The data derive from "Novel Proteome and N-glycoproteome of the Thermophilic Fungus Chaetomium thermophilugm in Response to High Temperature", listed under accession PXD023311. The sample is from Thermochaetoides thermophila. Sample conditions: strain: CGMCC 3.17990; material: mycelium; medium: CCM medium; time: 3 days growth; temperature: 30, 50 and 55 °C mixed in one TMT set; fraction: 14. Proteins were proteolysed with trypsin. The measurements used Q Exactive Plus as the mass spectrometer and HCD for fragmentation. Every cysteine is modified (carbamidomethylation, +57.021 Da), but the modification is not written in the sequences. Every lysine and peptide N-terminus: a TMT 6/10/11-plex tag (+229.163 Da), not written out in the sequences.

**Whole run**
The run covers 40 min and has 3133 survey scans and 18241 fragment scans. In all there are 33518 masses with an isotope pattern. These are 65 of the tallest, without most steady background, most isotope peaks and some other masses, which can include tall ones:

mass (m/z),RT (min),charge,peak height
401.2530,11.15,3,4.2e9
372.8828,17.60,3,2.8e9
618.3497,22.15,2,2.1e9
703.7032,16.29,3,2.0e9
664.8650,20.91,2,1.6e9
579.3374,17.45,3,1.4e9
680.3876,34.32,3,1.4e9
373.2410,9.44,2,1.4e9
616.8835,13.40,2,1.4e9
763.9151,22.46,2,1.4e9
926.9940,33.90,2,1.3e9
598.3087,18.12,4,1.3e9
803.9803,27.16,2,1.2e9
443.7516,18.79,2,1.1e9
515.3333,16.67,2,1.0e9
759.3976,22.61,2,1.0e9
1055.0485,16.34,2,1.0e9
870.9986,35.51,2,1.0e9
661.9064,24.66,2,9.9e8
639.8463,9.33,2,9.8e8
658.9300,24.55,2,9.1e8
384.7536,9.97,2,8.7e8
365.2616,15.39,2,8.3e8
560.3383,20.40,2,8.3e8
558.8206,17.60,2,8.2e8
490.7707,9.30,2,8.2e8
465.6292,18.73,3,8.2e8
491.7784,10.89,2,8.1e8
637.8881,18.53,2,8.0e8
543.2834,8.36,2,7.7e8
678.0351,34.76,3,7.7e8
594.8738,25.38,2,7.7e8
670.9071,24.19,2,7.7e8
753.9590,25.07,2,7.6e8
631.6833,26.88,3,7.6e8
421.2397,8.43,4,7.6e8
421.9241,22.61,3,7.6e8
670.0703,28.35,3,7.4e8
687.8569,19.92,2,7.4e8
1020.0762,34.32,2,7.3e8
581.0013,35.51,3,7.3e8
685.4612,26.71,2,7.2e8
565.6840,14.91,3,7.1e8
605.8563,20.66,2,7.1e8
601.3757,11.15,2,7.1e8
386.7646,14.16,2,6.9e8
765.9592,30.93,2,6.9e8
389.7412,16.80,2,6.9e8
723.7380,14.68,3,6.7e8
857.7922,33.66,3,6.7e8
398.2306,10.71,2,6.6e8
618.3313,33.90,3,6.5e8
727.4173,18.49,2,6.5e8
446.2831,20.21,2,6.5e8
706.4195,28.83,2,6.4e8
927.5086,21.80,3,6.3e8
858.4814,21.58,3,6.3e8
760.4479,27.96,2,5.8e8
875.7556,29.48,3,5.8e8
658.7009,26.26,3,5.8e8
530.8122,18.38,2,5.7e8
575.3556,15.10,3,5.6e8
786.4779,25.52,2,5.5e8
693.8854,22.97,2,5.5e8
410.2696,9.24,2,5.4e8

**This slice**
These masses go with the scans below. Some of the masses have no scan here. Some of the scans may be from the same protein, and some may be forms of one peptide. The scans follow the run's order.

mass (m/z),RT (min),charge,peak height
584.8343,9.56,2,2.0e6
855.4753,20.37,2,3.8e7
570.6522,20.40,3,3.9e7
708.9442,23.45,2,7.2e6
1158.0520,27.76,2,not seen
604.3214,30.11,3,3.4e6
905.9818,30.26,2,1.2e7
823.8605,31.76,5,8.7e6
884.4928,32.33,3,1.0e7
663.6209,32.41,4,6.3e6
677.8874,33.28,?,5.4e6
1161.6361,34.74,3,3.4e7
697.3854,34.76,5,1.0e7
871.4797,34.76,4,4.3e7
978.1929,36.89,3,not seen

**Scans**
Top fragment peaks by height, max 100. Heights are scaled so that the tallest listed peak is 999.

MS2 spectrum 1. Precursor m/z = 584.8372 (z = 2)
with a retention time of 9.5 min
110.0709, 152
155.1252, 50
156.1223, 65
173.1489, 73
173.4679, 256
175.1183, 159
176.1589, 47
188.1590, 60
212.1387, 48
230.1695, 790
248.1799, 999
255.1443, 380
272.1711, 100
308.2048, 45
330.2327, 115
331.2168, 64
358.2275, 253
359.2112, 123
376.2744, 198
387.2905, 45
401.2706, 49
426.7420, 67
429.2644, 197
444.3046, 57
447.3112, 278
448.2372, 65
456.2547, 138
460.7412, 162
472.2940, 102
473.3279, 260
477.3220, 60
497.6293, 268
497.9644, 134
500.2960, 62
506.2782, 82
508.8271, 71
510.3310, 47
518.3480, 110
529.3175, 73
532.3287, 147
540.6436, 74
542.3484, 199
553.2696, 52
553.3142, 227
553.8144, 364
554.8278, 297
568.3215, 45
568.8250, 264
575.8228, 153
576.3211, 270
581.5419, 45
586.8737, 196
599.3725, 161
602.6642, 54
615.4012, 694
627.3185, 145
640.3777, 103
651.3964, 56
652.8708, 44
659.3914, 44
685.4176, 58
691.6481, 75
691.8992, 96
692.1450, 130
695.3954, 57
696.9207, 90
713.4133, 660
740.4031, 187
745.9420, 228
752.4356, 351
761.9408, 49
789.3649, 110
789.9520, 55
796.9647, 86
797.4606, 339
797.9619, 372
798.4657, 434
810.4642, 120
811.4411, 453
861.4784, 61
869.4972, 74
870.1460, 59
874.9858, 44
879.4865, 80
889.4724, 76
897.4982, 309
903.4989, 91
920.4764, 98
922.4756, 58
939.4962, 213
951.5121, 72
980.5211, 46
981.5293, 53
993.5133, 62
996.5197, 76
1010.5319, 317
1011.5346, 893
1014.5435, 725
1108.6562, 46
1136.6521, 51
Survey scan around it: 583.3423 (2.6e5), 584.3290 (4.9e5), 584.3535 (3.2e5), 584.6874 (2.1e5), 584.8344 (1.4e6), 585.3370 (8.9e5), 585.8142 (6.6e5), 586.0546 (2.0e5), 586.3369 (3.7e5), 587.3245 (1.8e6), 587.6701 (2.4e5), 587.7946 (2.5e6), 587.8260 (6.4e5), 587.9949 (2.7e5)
Matched peaks: y1 +R = 175.1183, y2 +P = 272.1711, y4 +PS = 456.2547, y6 +GN = 627.3185, y7 +L = 740.4031, y8 +A = 811.4411, b1 +Q = 358.2275, b2 +A = 429.2644, b3 +L = 542.3484, b4 +G = 599.3725, b5 +N = 713.4133, b6 +P = 810.4642, b7 +S = 897.4982, y2-17 = 255.1443, y5-17 = 553.2696, b5-18 = 695.3954, b7-18 = 879.4865, a1 = 330.2327, a2 = 401.2706, a5 = 685.4176, a7 = 869.4972, prec-18^2 = 575.8228, prec-17^2 = 576.3211, tag ion = 230.1695
Hits:
1. QALGNPSPR 0.90

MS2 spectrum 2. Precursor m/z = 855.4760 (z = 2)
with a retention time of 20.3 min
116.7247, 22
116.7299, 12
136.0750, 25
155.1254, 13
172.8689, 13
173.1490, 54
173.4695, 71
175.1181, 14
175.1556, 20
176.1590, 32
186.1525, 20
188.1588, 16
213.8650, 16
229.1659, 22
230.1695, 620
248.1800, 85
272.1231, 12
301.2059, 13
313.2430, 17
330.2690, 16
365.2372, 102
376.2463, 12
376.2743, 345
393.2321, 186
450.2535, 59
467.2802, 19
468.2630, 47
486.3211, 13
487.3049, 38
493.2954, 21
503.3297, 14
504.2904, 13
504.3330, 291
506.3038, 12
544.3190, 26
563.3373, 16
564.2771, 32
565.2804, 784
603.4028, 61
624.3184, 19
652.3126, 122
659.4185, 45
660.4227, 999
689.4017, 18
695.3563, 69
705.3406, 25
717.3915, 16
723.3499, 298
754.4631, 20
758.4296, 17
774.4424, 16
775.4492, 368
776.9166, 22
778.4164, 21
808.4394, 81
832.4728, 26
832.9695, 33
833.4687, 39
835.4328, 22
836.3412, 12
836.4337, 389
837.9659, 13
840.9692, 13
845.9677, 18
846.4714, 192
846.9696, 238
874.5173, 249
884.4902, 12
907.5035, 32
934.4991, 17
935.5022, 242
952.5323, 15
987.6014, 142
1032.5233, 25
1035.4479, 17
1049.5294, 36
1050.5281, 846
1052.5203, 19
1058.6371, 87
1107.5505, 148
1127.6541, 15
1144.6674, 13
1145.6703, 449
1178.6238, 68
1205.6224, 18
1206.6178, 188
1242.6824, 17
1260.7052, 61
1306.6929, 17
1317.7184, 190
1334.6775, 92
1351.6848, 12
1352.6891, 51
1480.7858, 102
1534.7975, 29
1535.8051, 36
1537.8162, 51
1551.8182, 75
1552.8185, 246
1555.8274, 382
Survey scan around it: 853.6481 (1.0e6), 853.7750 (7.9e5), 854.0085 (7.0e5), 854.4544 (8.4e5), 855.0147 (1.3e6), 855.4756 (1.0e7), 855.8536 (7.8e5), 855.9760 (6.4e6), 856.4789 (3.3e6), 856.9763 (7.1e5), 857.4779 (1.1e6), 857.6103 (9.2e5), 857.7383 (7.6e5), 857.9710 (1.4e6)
Matched peaks: y1 +K = 376.2743, y2 +Q = 504.3330, y3 +V = 603.4028, y4 +G = 660.4227, y5 +D = 775.4492, y6 +V = 874.5173, y7 +L = 987.6014, y8 +A = 1058.6371, y9 +S = 1145.6703, y10 +D = 1260.7052, y11 +G = 1317.7184, b1 +Y = 393.2321, b2 +G = 450.2535, b3 +D = 565.2804, b4 +S = 652.3126, b5 +A = 723.3499, b6 +L = 836.4337, b7 +V = 935.5022, b8 +D = 1050.5281, b9 +G = 1107.5505, b10 +V = 1206.6178, b11 +Q = 1334.6775, y2-18 = 486.3211, y2-17 = 487.3049, y5-17 = 758.4296, y9-18 = 1127.6541, y10-18 = 1242.6824, b5-18 = 705.3406, b8-18 = 1032.5233, a1 = 365.2372, a4 = 624.3184, a5 = 695.3563, a6 = 808.4394, a7 = 907.5035, a10 = 1178.6238, prec-18^2 = 846.4714, prec-17^2 = 846.9696, int(VDG) = 272.1231, imm(Y) = 136.0750, tag ion = 230.1695
Hits:
1. YGDSALVDGVQK 0.99

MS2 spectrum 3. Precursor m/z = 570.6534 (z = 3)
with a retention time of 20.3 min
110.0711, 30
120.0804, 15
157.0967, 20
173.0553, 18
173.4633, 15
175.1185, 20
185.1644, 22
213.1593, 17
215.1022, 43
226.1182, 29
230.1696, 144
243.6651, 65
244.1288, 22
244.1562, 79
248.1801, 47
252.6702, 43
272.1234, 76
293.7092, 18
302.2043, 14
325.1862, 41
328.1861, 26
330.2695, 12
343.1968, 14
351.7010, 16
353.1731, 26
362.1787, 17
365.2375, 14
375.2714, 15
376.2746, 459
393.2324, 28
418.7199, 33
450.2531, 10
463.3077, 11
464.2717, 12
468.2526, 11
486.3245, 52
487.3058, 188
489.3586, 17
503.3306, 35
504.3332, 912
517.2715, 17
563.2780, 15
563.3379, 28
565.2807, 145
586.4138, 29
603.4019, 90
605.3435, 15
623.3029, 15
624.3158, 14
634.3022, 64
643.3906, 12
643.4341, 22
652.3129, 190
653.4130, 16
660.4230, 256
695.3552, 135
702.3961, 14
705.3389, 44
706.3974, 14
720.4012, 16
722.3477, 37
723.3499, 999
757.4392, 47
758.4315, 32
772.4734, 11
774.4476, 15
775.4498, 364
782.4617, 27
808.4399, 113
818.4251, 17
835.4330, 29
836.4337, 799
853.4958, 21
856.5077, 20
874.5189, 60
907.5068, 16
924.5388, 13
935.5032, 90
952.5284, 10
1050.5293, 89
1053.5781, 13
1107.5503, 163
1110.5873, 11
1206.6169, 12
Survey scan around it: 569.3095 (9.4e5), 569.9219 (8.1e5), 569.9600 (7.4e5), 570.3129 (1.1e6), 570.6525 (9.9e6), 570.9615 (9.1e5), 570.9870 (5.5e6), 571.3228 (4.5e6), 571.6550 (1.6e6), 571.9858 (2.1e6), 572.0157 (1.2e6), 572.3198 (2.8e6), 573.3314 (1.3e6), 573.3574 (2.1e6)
The same neutral mass as scan 2, at another charge and at about the same time. Shared peaks include scan 2's b9, b10, y1, y2, y3, y4, y5 and y6.
Matched peaks: y1 +K = 376.2746, y2 +Q = 504.3332, y2^2 = 252.6702, y3 +V = 603.4019, y3^2 = 302.2043, y4 +G = 660.4230, y5 +D = 775.4498, y6 +V = 874.5189, b1 +Y = 393.2324, b2 +G = 450.2531, b3 +D = 565.2807, b4 +S = 652.3129, b5 +A = 723.3499, b6 +L = 836.4337, b7 +V = 935.5032, b8 +D = 1050.5293, b9 +G = 1107.5503, b10 +V = 1206.6169, y2-18 = 486.3245, y2-17 = 487.3058, y2-17^2 = 244.1562, y4-17 = 643.3906, y5-18 = 757.4392, y6-18 = 856.5077, b4-18 = 634.3022, b5-18 = 705.3389, b6-18 = 818.4251, a1 = 365.2375, a4 = 624.3158, a5 = 695.3552, a6 = 808.4399, a7 = 907.5068, int(GV) = 157.0967, int(GD) = 173.0553, int(LV-28) = 185.1644, int(LV) = 213.1593, int(VD) = 215.1022, int(VDG) = 272.1234, int(LVD) = 328.1861, tag ion = 230.1696
Hits:
1. YGDSALVDGVQK 0.99

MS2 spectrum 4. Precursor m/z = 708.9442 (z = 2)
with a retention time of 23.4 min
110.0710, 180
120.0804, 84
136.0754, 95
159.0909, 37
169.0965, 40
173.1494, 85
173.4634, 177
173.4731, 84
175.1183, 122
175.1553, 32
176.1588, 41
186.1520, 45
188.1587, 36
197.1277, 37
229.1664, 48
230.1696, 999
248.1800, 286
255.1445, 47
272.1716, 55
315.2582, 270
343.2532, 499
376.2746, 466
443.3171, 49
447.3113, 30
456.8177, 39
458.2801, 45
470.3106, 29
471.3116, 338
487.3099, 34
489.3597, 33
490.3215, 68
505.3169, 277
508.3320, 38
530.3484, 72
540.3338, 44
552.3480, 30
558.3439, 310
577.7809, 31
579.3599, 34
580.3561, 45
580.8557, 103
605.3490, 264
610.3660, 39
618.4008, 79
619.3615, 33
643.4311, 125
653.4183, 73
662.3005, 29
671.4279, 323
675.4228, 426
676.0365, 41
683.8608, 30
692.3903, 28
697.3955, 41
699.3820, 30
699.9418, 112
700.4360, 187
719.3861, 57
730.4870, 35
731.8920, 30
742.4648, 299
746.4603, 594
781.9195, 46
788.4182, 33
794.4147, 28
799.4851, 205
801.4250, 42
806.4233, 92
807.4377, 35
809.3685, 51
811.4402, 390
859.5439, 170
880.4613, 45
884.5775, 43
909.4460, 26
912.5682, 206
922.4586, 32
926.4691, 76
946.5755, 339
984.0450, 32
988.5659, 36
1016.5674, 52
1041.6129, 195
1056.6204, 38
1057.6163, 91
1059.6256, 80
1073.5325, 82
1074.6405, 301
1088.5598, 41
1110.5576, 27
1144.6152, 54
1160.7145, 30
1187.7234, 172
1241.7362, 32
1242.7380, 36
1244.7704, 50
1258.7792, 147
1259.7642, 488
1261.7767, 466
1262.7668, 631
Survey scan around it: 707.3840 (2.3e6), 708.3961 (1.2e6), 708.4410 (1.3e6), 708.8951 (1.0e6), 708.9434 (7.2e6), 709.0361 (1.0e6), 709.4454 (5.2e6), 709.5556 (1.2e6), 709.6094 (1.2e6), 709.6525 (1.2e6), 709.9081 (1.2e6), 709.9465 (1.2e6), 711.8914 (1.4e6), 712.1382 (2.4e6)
Matched peaks: y1 +K = 376.2746, y2 +E = 505.3169, y3 +I = 618.4008, y4 +G = 675.4228, y5 +A = 746.4603, y6 +I = 859.5439, y7 +S = 946.5755, y8 +Q = 1074.6405, b1 +L = 343.2532, b2 +Q = 471.3116, b3 +S = 558.3439, b4 +I = 671.4279, b5 +A = 742.4648, b6 +G = 799.4851, b7 +I = 912.5682, b8 +E = 1041.6129, y2-18 = 487.3099, y8-18 = 1056.6204, y8-17 = 1057.6163, b3-18 = 540.3338, b4-18 = 653.4183, a1 = 315.2582, a2 = 443.3171, a3 = 530.3484, a4 = 643.4311, a7 = 884.5775, prec-18^2 = 699.9418, prec-17^2 = 700.4360, tag ion = 230.1696
Hits:
1. LQSIAGIEK 0.99

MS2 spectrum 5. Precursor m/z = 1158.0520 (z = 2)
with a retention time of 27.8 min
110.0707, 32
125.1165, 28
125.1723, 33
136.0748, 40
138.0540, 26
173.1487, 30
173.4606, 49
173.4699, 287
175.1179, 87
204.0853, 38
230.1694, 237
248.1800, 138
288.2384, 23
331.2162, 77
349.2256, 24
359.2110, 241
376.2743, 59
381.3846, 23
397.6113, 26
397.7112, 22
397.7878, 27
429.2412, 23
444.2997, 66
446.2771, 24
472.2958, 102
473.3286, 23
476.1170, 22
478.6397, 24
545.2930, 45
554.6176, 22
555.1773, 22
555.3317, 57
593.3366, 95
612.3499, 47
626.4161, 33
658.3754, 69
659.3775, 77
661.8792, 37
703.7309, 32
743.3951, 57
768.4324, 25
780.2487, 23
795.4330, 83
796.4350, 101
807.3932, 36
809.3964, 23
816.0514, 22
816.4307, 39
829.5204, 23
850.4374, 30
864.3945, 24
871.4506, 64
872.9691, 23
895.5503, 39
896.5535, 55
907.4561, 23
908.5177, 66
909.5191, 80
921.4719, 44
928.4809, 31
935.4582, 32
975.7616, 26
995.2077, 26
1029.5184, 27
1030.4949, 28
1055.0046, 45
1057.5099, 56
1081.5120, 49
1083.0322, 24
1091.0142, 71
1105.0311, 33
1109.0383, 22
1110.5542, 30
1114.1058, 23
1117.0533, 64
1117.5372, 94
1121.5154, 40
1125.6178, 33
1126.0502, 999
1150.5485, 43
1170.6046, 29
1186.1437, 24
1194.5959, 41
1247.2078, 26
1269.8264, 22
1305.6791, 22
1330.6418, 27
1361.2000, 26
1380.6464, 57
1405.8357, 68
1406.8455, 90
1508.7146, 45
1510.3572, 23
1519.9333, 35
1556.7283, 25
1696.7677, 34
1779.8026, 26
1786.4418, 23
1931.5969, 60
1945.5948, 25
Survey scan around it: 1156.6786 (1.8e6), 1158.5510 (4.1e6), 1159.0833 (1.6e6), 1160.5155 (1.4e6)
Matched peaks: y1 +R = 175.1179, y4 +GLT = 446.2771, y5 +F = 593.3366, y7 +QE = 850.4374, y8 +A = 921.4719, y9 +C = 1081.5120, y10 +L = 1194.5959, y12 +GE = 1380.6464, y13 +Q = 1508.7146, y15 +GM = 1696.7677, b1 +E = 359.2110, b2 +L = 472.2958, b5 +M[+15.9949]GM = 807.3932, b6 +Q = 935.4582, b8 +GE = 1121.5154, y4-17 = 429.2412, y16-64 = 1779.8026, b3-64 = 555.3317, b4-64 = 612.3499, b5-64 = 743.3951, b6-64 = 871.4506, b8-64 = 1057.5099, b9-64 = 1170.6046, a1 = 331.2162, a2 = 444.2997, a6 = 907.4561, prec-64^2 = 1126.0502, tag ion = 230.1694
Hits:
1. ELM[+15.9949]GMQGELCAQEFGLTR 0.85
2. ELMGM[+15.9949]QGELCAQEFGLTR 0.15
Localization is not certain.

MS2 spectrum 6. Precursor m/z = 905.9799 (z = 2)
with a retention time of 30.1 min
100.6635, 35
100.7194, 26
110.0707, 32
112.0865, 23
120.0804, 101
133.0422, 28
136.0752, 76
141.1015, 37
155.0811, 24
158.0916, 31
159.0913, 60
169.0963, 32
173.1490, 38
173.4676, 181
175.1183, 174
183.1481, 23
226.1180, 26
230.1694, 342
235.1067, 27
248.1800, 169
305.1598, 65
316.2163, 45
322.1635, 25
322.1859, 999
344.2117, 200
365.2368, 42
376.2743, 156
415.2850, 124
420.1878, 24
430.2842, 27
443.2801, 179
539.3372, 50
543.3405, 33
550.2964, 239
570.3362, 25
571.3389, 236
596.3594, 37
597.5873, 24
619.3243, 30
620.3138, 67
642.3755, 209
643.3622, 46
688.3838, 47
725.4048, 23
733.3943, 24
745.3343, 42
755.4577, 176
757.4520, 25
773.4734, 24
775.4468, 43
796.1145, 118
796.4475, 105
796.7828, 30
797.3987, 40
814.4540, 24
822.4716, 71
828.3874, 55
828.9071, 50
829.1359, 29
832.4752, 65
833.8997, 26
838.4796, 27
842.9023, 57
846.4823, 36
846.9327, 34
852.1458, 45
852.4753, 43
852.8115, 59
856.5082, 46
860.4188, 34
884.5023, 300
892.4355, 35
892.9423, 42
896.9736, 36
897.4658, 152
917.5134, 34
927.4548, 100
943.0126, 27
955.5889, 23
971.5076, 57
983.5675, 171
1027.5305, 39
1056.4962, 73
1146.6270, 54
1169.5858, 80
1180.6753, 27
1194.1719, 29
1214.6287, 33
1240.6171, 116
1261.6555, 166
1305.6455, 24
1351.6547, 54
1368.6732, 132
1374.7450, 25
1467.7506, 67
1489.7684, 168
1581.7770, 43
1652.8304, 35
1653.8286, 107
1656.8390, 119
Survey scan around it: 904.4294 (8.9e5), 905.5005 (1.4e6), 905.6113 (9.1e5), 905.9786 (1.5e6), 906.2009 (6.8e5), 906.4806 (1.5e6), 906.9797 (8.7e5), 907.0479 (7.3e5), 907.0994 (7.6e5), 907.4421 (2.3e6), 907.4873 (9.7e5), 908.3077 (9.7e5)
Matched peaks: y1 +R = 175.1183, y2 +F = 322.1859, y4 +ID = 550.2964, y6 +YD = 828.3874, y7 +V = 927.4548, y8 +E = 1056.4962, y9 +L = 1169.5858, y10 +A = 1240.6171, y11 +Q = 1368.6732, y12 +V = 1467.7506, b1 +N = 344.2117, b2 +V = 443.2801, b3 +Q = 571.3389, b4 +A = 642.3755, b5 +L = 755.4577, b6 +E = 884.5023, b7 +V = 983.5675, b8 +Y = 1146.6270, b9 +D = 1261.6555, b10 +I = 1374.7450, b11 +D = 1489.7684, y1-17 = 158.0916, y2-17 = 305.1598, y3-17 = 420.1878, y11-17 = 1351.6547, a1 = 316.2163, a2 = 415.2850, a3 = 543.3405, a6 = 856.5082, prec-18^2 = 896.9736, prec-17^2 = 897.4658, imm(R-17) = 112.0865, imm(F) = 120.0804, imm(Y) = 136.0752, tag ion = 230.1694
Hits:
1. NVQALEVYDIDFR 0.99

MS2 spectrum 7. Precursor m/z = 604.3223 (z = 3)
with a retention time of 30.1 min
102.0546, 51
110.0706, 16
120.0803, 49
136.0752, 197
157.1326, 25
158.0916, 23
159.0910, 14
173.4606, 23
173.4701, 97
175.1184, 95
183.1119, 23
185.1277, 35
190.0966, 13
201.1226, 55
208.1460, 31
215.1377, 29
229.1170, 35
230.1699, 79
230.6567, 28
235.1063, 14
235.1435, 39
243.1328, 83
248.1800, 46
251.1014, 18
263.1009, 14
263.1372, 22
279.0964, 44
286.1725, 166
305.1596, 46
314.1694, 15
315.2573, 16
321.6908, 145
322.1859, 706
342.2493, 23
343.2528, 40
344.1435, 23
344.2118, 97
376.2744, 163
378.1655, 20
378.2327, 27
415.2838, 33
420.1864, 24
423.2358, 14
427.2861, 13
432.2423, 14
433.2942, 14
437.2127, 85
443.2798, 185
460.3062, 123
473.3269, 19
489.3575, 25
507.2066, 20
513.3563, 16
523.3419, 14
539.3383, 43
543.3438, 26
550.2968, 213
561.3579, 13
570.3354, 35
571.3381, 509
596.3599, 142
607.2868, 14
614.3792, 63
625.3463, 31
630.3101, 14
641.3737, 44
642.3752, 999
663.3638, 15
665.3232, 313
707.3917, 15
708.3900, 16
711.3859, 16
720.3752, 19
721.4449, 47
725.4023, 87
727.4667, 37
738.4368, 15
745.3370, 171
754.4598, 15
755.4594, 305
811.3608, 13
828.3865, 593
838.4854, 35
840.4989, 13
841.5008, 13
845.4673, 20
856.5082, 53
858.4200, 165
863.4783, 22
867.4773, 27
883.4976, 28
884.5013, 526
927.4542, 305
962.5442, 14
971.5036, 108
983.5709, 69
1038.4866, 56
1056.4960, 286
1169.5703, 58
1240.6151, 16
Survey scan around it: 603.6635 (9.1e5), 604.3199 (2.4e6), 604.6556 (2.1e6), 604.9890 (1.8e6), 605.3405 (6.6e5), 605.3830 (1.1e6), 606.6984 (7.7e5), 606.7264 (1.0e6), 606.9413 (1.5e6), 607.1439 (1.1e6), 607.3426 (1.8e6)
Same neutral mass as scan 6, at another charge and at about the same time. Recurring here: that scan's y1, y2, y4, y6, y7, y8, y9 and y10.
Matched peaks: y1 +R = 175.1184, y2 +F = 322.1859, y3 +D = 437.2127, y4 +I = 550.2968, y5 +D = 665.3232, y6 +Y = 828.3865, y7 +V = 927.4542, y8 +E = 1056.4960, y9 +L = 1169.5703, y10 +A = 1240.6151, b1 +N = 344.2118, b2 +V = 443.2798, b3 +Q = 571.3381, b4 +A = 642.3752, b5 +L = 755.4594, b6 +E = 884.5013, b7 +V = 983.5709, y1-17 = 158.0916, y2-17 = 305.1596, y3-17 = 420.1864, y6-17 = 811.3608, y8-18 = 1038.4866, b4-17 = 625.3463, b5-17 = 738.4368, b6-17 = 867.4773, a2 = 415.2838, a3 = 543.3438, a4 = 614.3792, a5 = 727.4667, a6 = 856.5082, int(AL-28) = 157.1326, int(AL) = 185.1277, int(EV-28) = 201.1226, int(LE-28) = 215.1377, int(EV) = 229.1170, int(DF-28) = 235.1063, int(VY-28) = 235.1435, int(LE) = 243.1328, int(YD-28) = 251.1014, int(DF) = 263.1009, int(VY) = 263.1372, int(YD) = 279.0964, int(ALE) = 314.1694, int(DID) = 344.1435, int(VYD) = 378.1655, int(EVYD) = 507.2066, imm(E) = 102.0546, imm(F) = 120.0803, imm(Y) = 136.0752, tag ion = 230.1699
Hits:
1. NVQALEVYDIDFR 0.99

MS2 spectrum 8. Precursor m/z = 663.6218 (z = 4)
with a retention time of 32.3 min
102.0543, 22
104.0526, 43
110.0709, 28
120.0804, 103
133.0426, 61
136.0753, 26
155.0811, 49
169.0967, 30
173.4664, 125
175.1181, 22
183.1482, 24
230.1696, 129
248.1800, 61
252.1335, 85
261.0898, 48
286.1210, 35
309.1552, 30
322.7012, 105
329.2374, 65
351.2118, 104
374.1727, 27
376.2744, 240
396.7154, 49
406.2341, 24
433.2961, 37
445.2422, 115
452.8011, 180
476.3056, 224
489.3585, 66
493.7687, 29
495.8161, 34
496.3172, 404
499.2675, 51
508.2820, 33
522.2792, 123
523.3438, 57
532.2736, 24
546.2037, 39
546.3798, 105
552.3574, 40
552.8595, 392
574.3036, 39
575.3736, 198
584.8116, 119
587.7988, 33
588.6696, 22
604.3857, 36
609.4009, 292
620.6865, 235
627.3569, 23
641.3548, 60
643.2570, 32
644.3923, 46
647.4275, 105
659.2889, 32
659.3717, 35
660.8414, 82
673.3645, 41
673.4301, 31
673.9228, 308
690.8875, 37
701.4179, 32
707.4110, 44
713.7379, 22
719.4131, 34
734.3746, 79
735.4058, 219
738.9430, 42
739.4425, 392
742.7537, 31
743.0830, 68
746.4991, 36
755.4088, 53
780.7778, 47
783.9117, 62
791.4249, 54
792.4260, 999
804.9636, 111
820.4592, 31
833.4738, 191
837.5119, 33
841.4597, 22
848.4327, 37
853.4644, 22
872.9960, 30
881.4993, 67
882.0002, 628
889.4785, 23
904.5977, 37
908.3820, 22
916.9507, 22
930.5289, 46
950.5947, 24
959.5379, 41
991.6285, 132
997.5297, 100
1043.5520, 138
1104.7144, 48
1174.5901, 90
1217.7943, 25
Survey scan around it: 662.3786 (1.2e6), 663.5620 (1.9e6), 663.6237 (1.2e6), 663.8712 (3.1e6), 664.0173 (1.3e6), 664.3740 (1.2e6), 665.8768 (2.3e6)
Matched peaks: y1 +K = 376.2744, y4 +GNK = 904.5977, y4^2 = 452.8011, y5 +S = 991.6285, y5^2 = 496.3172, y6 +I = 1104.7144, y6^2 = 552.8595, y7 +L = 1217.7943, y7^2 = 609.4009, y8^2 +E = 673.9228, y9^2 +M = 739.4425, y10^2 +M = 804.9636, y11^2 +G = 833.4738, y12^2 +P = 882.0002, y13^2 +P = 930.5289, y13^3 = 620.6865, b1 +V = 329.2374, b2 +F = 476.3056, b3 +V = 575.3736, b4 +C = 735.4058, b5 +G = 792.4260, b6 +P = 889.4785, b8 +PG = 1043.5520, b9 +M = 1174.5901, y12-18^2 = 872.9960, a4 = 707.4110, int(GP) = 155.0811, int(GPP) = 252.1335, int(ME) = 261.0898, int(PGM) = 286.1210, int(GPPG) = 309.1552, int(MEL) = 374.1727, int(PGMME) = 546.2037, int(PPGMME) = 643.2570, int(PGMMEL) = 659.2889, imm(E) = 102.0543, imm(M) = 104.0526, imm(F) = 120.0804, imm(C(cam)) = 133.0426, tag ion = 230.1696
Hits:
1. VFVCGPPGMMELISGNKK 0.99
Probable second peptide in the scan: YAPIHADPPEFVEQSTEAEILVTGIK/5 at m/z 663.36, with y2 = 489.3585, y3 = 546.3798, y4 = 647.4275, y5 = 746.4991, b7 = 997.5297

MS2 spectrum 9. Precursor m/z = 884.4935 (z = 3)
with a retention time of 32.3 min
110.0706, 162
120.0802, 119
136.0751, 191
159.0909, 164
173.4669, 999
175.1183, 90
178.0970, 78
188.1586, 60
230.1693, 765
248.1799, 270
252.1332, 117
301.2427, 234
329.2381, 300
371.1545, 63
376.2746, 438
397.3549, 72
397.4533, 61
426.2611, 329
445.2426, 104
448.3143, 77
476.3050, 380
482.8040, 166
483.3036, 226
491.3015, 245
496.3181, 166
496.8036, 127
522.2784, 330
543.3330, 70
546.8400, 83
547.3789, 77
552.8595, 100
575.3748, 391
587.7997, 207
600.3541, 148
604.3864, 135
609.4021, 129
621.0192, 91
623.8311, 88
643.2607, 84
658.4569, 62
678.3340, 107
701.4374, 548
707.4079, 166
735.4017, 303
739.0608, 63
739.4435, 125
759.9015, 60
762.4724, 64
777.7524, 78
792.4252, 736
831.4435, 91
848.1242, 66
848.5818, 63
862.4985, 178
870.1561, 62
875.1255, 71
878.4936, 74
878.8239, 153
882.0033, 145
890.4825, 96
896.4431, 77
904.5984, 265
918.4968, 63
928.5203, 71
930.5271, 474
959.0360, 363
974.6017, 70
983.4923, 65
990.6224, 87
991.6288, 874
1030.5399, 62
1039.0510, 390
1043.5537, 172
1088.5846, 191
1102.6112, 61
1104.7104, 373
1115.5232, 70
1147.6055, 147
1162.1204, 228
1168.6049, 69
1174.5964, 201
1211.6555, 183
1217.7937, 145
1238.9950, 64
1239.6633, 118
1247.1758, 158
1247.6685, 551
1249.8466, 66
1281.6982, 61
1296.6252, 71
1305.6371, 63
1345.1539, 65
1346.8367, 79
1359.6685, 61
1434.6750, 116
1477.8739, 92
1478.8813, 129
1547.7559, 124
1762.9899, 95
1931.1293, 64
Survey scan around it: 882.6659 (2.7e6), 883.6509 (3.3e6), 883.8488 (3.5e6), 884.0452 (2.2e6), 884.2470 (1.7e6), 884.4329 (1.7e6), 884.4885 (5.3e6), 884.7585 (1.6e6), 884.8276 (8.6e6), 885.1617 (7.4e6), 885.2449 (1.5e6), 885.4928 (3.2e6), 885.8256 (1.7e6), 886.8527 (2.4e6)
Same neutral mass as scan 8, at another charge and at about the same time. The peaks in common include scan 8's y5^2, y6, y6^2, y7, y7^2, y9^2, y12^2 and y13^2.
Matched peaks: y1 +K = 376.2746, y4 +GNK = 904.5984, y5 +S = 991.6288, y5^2 = 496.3181, y6 +I = 1104.7104, y6^2 = 552.8595, y7 +L = 1217.7937, y7^2 = 609.4021, y8 +E = 1346.8367, y9 +M = 1477.8739, y9^2 = 739.4435, y12 +PGM = 1762.9899, y12^2 = 882.0033, y13^2 +P = 930.5271, y14^2 +G = 959.0360, y15^2 +C = 1039.0510, y16^2 +V = 1088.5846, y17^2 +F = 1162.1204, b1 +V = 329.2381, b2 +F = 476.3050, b3 +V = 575.3748, b4 +C = 735.4017, b5 +G = 792.4252, b8 +PPG = 1043.5537, b9 +M = 1174.5964, b10 +M = 1305.6371, b11 +E = 1434.6750, b12 +L = 1547.7559, y5-17 = 974.6017, y15-17^2 = 1030.5399, a1 = 301.2427, a2 = 448.3143, a3 = 547.3789, a4 = 707.4079, prec-18^3 = 878.4936, prec-17^3 = 878.8239, int(GPP) = 252.1332, int(PPGMME) = 643.2607, imm(F) = 120.0802, tag ion = 230.1693, y9 M+1 = 1478.8813
Hits:
1. VFVCGPPGMMELISGNKK 0.99

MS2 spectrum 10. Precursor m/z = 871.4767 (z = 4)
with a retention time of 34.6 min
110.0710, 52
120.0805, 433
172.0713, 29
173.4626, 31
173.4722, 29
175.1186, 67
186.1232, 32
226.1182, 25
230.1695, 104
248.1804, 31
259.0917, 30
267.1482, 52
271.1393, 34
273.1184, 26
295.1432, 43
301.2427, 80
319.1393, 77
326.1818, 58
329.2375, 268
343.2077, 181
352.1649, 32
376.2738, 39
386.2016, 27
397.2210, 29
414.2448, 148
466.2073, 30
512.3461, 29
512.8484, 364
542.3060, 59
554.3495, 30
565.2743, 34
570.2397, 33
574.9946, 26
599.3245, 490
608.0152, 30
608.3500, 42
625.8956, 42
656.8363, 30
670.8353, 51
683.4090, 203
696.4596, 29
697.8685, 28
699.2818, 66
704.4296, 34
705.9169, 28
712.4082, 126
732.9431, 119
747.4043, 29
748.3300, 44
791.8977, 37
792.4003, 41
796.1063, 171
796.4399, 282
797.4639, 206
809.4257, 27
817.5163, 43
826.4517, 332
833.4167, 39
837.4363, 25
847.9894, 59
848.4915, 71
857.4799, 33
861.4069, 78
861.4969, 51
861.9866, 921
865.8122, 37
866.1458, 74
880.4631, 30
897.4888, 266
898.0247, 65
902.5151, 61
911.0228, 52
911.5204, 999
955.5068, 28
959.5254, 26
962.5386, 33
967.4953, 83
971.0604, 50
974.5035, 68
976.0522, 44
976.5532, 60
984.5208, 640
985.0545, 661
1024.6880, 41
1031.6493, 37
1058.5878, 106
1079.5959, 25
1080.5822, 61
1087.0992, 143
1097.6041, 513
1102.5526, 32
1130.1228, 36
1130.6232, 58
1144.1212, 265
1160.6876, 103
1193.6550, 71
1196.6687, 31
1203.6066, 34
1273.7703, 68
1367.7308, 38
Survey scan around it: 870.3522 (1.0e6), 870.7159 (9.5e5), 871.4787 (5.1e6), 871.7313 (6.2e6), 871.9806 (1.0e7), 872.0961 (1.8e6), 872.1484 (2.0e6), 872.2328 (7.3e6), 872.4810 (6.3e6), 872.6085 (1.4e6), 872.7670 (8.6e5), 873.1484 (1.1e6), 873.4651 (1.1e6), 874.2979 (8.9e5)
Matched peaks: y1 +R = 175.1186, y3 +PA = 343.2077, y4 +A = 414.2448, y5 +Q = 542.3060, y6 +G = 599.3245, y7 +L = 712.4082, y8 +N = 826.4517, y9 +A = 897.4888, y10 +S = 984.5208, y11 +L = 1097.6041, y12 +V = 1196.6687, y14 +GN = 1367.7308, b1 +V = 329.2375, b3 +PQ = 554.3495, b5 +IK = 1024.6880, b5^2 = 512.8484, b7^2 +PE = 625.8956, b8^2 +D = 683.4090, b9^2 +V = 732.9431, b10^2 +E = 797.4639, b11^2 +E = 861.9866, b12^2 +V = 911.5204, b13^2 +F = 985.0545, b14^2 +F = 1058.5878, b15^2 +G = 1087.0992, b16^2 +N = 1144.1212, b17^2 +V = 1193.6550, y3-17 = 326.1818, y4-17 = 397.2210, y8-17 = 809.4257, y9-17 = 880.4631, y10-17 = 967.4953, y11-18 = 1079.5959, y11-17 = 1080.5822, b12-18^2 = 902.5151, b13-18^2 = 976.0522, a1 = 301.2427, int(GN) = 172.0713, int(PQ) = 226.1182, int(EE) = 259.0917, int(FF-28) = 267.1482, int(GNV) = 271.1393, int(SAN) = 273.1184, int(FF) = 295.1432, int(FGN) = 319.1393, int(FFG) = 352.1649, int(LSAN) = 386.2016, int(FFGN) = 466.2073, int(PEDVE) = 570.2397, int(PQIK) = 696.4596, int(PEDVEE) = 699.2818, imm(F) = 120.0805, tag ion = 230.1695, b13-18^2 M+1 = 976.5532
Hits:
1. VPQIKPEDVEEVFFGNVLSANLGQAPAR 0.99

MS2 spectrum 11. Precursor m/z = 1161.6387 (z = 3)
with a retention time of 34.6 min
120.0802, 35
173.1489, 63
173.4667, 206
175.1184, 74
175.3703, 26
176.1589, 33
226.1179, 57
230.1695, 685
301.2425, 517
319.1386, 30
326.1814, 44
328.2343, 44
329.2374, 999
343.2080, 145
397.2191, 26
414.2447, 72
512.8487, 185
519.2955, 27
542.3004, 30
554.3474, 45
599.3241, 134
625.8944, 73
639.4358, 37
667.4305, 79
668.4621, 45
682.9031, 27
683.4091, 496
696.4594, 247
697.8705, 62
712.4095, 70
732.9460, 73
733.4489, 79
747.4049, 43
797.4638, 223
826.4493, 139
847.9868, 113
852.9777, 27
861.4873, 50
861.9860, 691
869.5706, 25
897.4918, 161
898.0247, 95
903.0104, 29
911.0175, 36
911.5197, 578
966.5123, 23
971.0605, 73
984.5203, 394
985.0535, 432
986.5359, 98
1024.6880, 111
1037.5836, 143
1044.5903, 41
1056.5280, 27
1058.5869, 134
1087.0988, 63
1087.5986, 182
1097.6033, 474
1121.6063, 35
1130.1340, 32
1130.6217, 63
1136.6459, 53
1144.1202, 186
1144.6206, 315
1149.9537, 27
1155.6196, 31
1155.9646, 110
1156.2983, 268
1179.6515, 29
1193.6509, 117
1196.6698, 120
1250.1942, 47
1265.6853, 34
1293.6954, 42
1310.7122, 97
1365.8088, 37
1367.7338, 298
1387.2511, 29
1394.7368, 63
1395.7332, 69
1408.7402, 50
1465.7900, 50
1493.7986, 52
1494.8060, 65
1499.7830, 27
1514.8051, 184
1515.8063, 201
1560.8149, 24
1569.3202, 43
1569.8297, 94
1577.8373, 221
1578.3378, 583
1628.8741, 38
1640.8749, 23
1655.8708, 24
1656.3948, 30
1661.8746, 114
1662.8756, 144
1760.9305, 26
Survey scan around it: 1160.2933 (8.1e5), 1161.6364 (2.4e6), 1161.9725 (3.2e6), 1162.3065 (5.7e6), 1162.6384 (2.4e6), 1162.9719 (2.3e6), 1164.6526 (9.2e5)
The same neutral mass as scan 10, at another charge and at about the same time. The peaks in common include scan 10's y6, y7, y8, y9, y10, y11, y12 and y14.
Matched peaks: y1 +R = 175.1184, y3 +PA = 343.2080, y4 +A = 414.2447, y5 +Q = 542.3004, y6 +G = 599.3241, y7 +L = 712.4095, y8 +N = 826.4493, y9 +A = 897.4918, y10 +S = 984.5203, y11 +L = 1097.6033, y12 +V = 1196.6698, y13 +N = 1310.7122, y14 +G = 1367.7338, y15 +F = 1514.8051, y16 +F = 1661.8746, y17 +V = 1760.9305, y24^2 = 1408.7402, y27^2 +PQI = 1577.8373, b1 +V = 329.2374, b3 +PQ = 554.3474, b4 +I = 667.4305, b5 +K = 1024.6880, b5^2 = 512.8487, b7^2 +PE = 625.8944, b8 +D = 1365.8088, b8^2 = 683.4091, b9^2 +V = 732.9460, b10^2 +E = 797.4638, b11^2 +E = 861.9860, b12^2 +V = 911.5197, b13^2 +F = 985.0535, b14^2 +F = 1058.5869, b15^2 +G = 1087.0988, b16^2 +N = 1144.1202, b17^2 +V = 1193.6509, b18^2 +L = 1250.1942, y3-17 = 326.1814, y4-17 = 397.2191, y10-18 = 966.5123, y12-17 = 1179.6515, y27-17^2 = 1569.3202, b11-18^2 = 852.9777, b12-17^2 = 903.0104, a1 = 301.2425, a4 = 639.4358, prec-17^3 = 1155.9646, int(PQ) = 226.1179, int(FGN) = 319.1386, int(PQIK) = 696.4594, imm(F) = 120.0802, tag ion = 230.1695, b9^2 M+1 = 733.4489, b16^2 M+1 = 1144.6206, prec-17^3 M+1 = 1156.2983, y15 M+1 = 1515.8063, y27-17^2 M+1 = 1569.8297, y27^2 M+1 = 1578.3378, y16 M+1 = 1662.8756
Hits:
1. VPQIKPEDVEEVFFGNVLSANLGQAPAR 0.99

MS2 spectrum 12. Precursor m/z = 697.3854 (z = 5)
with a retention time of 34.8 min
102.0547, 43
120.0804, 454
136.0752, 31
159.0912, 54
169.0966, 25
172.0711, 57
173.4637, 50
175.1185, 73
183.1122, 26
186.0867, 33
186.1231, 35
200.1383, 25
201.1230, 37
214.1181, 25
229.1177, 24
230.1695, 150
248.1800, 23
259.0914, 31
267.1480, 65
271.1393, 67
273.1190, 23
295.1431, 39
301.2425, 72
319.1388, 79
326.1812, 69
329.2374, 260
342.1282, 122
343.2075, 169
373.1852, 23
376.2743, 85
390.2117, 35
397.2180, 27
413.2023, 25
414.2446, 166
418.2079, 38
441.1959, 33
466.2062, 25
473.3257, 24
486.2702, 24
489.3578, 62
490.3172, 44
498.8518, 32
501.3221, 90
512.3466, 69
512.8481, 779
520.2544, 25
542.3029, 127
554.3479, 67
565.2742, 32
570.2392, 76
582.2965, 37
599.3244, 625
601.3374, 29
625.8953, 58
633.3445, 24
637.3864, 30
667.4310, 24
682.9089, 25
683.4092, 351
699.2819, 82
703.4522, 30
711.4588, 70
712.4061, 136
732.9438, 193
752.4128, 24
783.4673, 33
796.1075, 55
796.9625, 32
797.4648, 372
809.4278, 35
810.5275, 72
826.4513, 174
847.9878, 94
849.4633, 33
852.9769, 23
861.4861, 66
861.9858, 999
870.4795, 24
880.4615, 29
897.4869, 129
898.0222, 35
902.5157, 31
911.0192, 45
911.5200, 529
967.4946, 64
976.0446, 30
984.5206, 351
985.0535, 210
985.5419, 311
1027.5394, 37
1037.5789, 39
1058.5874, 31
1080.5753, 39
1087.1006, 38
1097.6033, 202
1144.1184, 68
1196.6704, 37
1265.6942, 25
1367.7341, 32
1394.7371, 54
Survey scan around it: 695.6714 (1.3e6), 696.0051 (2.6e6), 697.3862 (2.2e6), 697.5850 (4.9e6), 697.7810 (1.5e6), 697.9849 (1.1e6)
The same neutral mass as scan 11, in a different charge state and at about the same time. Shared peaks include that scan's y6, y7, y8, y9, y10, y11, y12 and y14.
Matched peaks: y1 +R = 175.1185, y3 +PA = 343.2075, y4 +A = 414.2446, y5 +Q = 542.3029, y6 +G = 599.3244, y7 +L = 712.4061, y8 +N = 826.4513, y9 +A = 897.4869, y10 +S = 984.5206, y11 +L = 1097.6033, y12 +V = 1196.6704, y14 +GN = 1367.7341, b1 +V = 329.2374, b3 +PQ = 554.3479, b4 +I = 667.4310, b5^2 +K = 512.8481, b7^2 +PE = 625.8953, b8^2 +D = 683.4092, b9^2 +V = 732.9438, b10^2 +E = 797.4648, b11^2 +E = 861.9858, b12^2 +V = 911.5200, b13^2 +F = 985.0535, b14^2 +F = 1058.5874, b15^2 +G = 1087.1006, b16^2 +N = 1144.1184, y3-17 = 326.1812, y4-17 = 397.2180, y6-17 = 582.2965, y8-17 = 809.4278, y9-17 = 880.4615, y10-17 = 967.4946, y11-17 = 1080.5753, b11-18^2 = 852.9769, b12-18^2 = 902.5157, b13-18^2 = 976.0446, a1 = 301.2425, int(AP) = 169.0966, int(GN) = 172.0711, int(LS-18) = 183.1122, int(AN) = 186.0867, int(NV-28) = 186.1231, int(LS) = 201.1230, int(NV) = 214.1181, int(VE) = 229.1177, int(EE) = 259.0914, int(FF-28) = 267.1480, int(GNV) = 271.1393, int(SAN) = 273.1190, int(FF) = 295.1431, int(FGN) = 319.1388, int(PED) = 342.1282, int(FGNV) = 418.2079, int(PEDV) = 441.1959, int(FFGN) = 466.2062, int(PEDVE) = 570.2392, int(PEDVEE) = 699.2819, imm(E) = 102.0547, imm(F) = 120.0804, tag ion = 230.1695
Hits:
1. VPQIKPEDVEEVFFGNVLSANLGQAPAR 0.99

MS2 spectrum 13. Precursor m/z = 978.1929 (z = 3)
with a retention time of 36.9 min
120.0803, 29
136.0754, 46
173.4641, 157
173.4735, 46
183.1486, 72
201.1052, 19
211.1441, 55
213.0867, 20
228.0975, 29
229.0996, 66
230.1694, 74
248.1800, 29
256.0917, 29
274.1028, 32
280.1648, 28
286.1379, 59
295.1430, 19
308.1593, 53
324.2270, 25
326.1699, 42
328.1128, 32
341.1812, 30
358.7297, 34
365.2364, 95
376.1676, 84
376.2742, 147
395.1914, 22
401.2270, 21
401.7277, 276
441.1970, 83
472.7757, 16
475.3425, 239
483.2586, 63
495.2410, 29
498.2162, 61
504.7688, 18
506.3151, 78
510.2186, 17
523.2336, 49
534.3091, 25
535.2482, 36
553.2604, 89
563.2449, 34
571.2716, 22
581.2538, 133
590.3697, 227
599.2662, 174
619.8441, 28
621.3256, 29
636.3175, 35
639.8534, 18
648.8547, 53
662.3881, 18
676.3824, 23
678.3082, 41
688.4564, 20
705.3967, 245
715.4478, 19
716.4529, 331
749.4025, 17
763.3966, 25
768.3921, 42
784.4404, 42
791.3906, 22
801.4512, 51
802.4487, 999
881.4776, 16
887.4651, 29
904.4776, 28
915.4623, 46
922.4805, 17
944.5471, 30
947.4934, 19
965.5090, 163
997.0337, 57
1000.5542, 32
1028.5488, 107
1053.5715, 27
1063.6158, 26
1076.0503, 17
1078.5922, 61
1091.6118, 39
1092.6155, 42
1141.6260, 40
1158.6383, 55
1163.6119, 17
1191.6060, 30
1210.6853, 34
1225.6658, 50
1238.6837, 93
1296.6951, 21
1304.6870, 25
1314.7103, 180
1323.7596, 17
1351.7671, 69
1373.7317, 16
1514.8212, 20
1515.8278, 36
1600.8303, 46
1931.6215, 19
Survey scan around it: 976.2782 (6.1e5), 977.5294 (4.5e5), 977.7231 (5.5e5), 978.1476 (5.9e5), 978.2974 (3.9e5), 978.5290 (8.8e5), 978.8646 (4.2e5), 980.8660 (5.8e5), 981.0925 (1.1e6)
Matched peaks: no assignments
Hits: no peptide assigned

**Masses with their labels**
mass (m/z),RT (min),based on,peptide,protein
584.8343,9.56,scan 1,QALGNPSPR,Leucine rich repeat domain-containing protein (G0SHA7)
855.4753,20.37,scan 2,YGDSALVDGVQK,acetyl-CoA C-acetyltransferase (G0SBV1)
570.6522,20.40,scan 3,YGDSALVDGVQK,acetyl-CoA C-acetyltransferase (G0SBV1)
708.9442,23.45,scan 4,LQSIAGIEK,Leucine rich repeat domain-containing protein (G0SHA7)
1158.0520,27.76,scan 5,ELM[+15.9949]GMQGELCAQEFGLTR (site uncertain),acetyl-CoA C-acetyltransferase (G0SBV1)
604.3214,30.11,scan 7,NVQALEVYDIDFR,Leucine rich repeat domain-containing protein (G0SHA7)
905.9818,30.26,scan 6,NVQALEVYDIDFR,Leucine rich repeat domain-containing protein (G0SHA7)
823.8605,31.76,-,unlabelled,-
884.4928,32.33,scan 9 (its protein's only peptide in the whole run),VFVCGPPGMMELISGNKK,NADH-cytochrome b5 reductase (G0SF05) (rests on one peptide)
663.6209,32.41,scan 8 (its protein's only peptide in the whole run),VFVCGPPGMMELISGNKK,NADH-cytochrome b5 reductase (G0SF05) (rests on one peptide)
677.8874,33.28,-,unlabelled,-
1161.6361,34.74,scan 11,VPQIKPEDVEEVFFGNVLSANLGQAPAR,acetyl-CoA C-acetyltransferase (G0SBV1)
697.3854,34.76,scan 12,VPQIKPEDVEEVFFGNVLSANLGQAPAR,acetyl-CoA C-acetyltransferase (G0SBV1)
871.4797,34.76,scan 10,VPQIKPEDVEEVFFGNVLSANLGQAPAR,acetyl-CoA C-acetyltransferase (G0SBV1)
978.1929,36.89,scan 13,unlabelled,-

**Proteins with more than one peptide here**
- Scans 1, 4, 6 and 7: 3 peptides of Leucine rich repeat domain-containing protein (CTHT_0069340, G0SHA7, Chaetomium thermophilum). These scans cover residues 238-250, 304-312 and 531-539 of its 903 residues.
- Scans 2, 3, 5, 10, 11 and 12: 3 peptides of acetyl-CoA C-acetyltransferase (CTHT_0054890, G0SBV1, Chaetomium thermophilum). These scans cover residues 44-71, 138-149 and 160-177 of its 398 residues.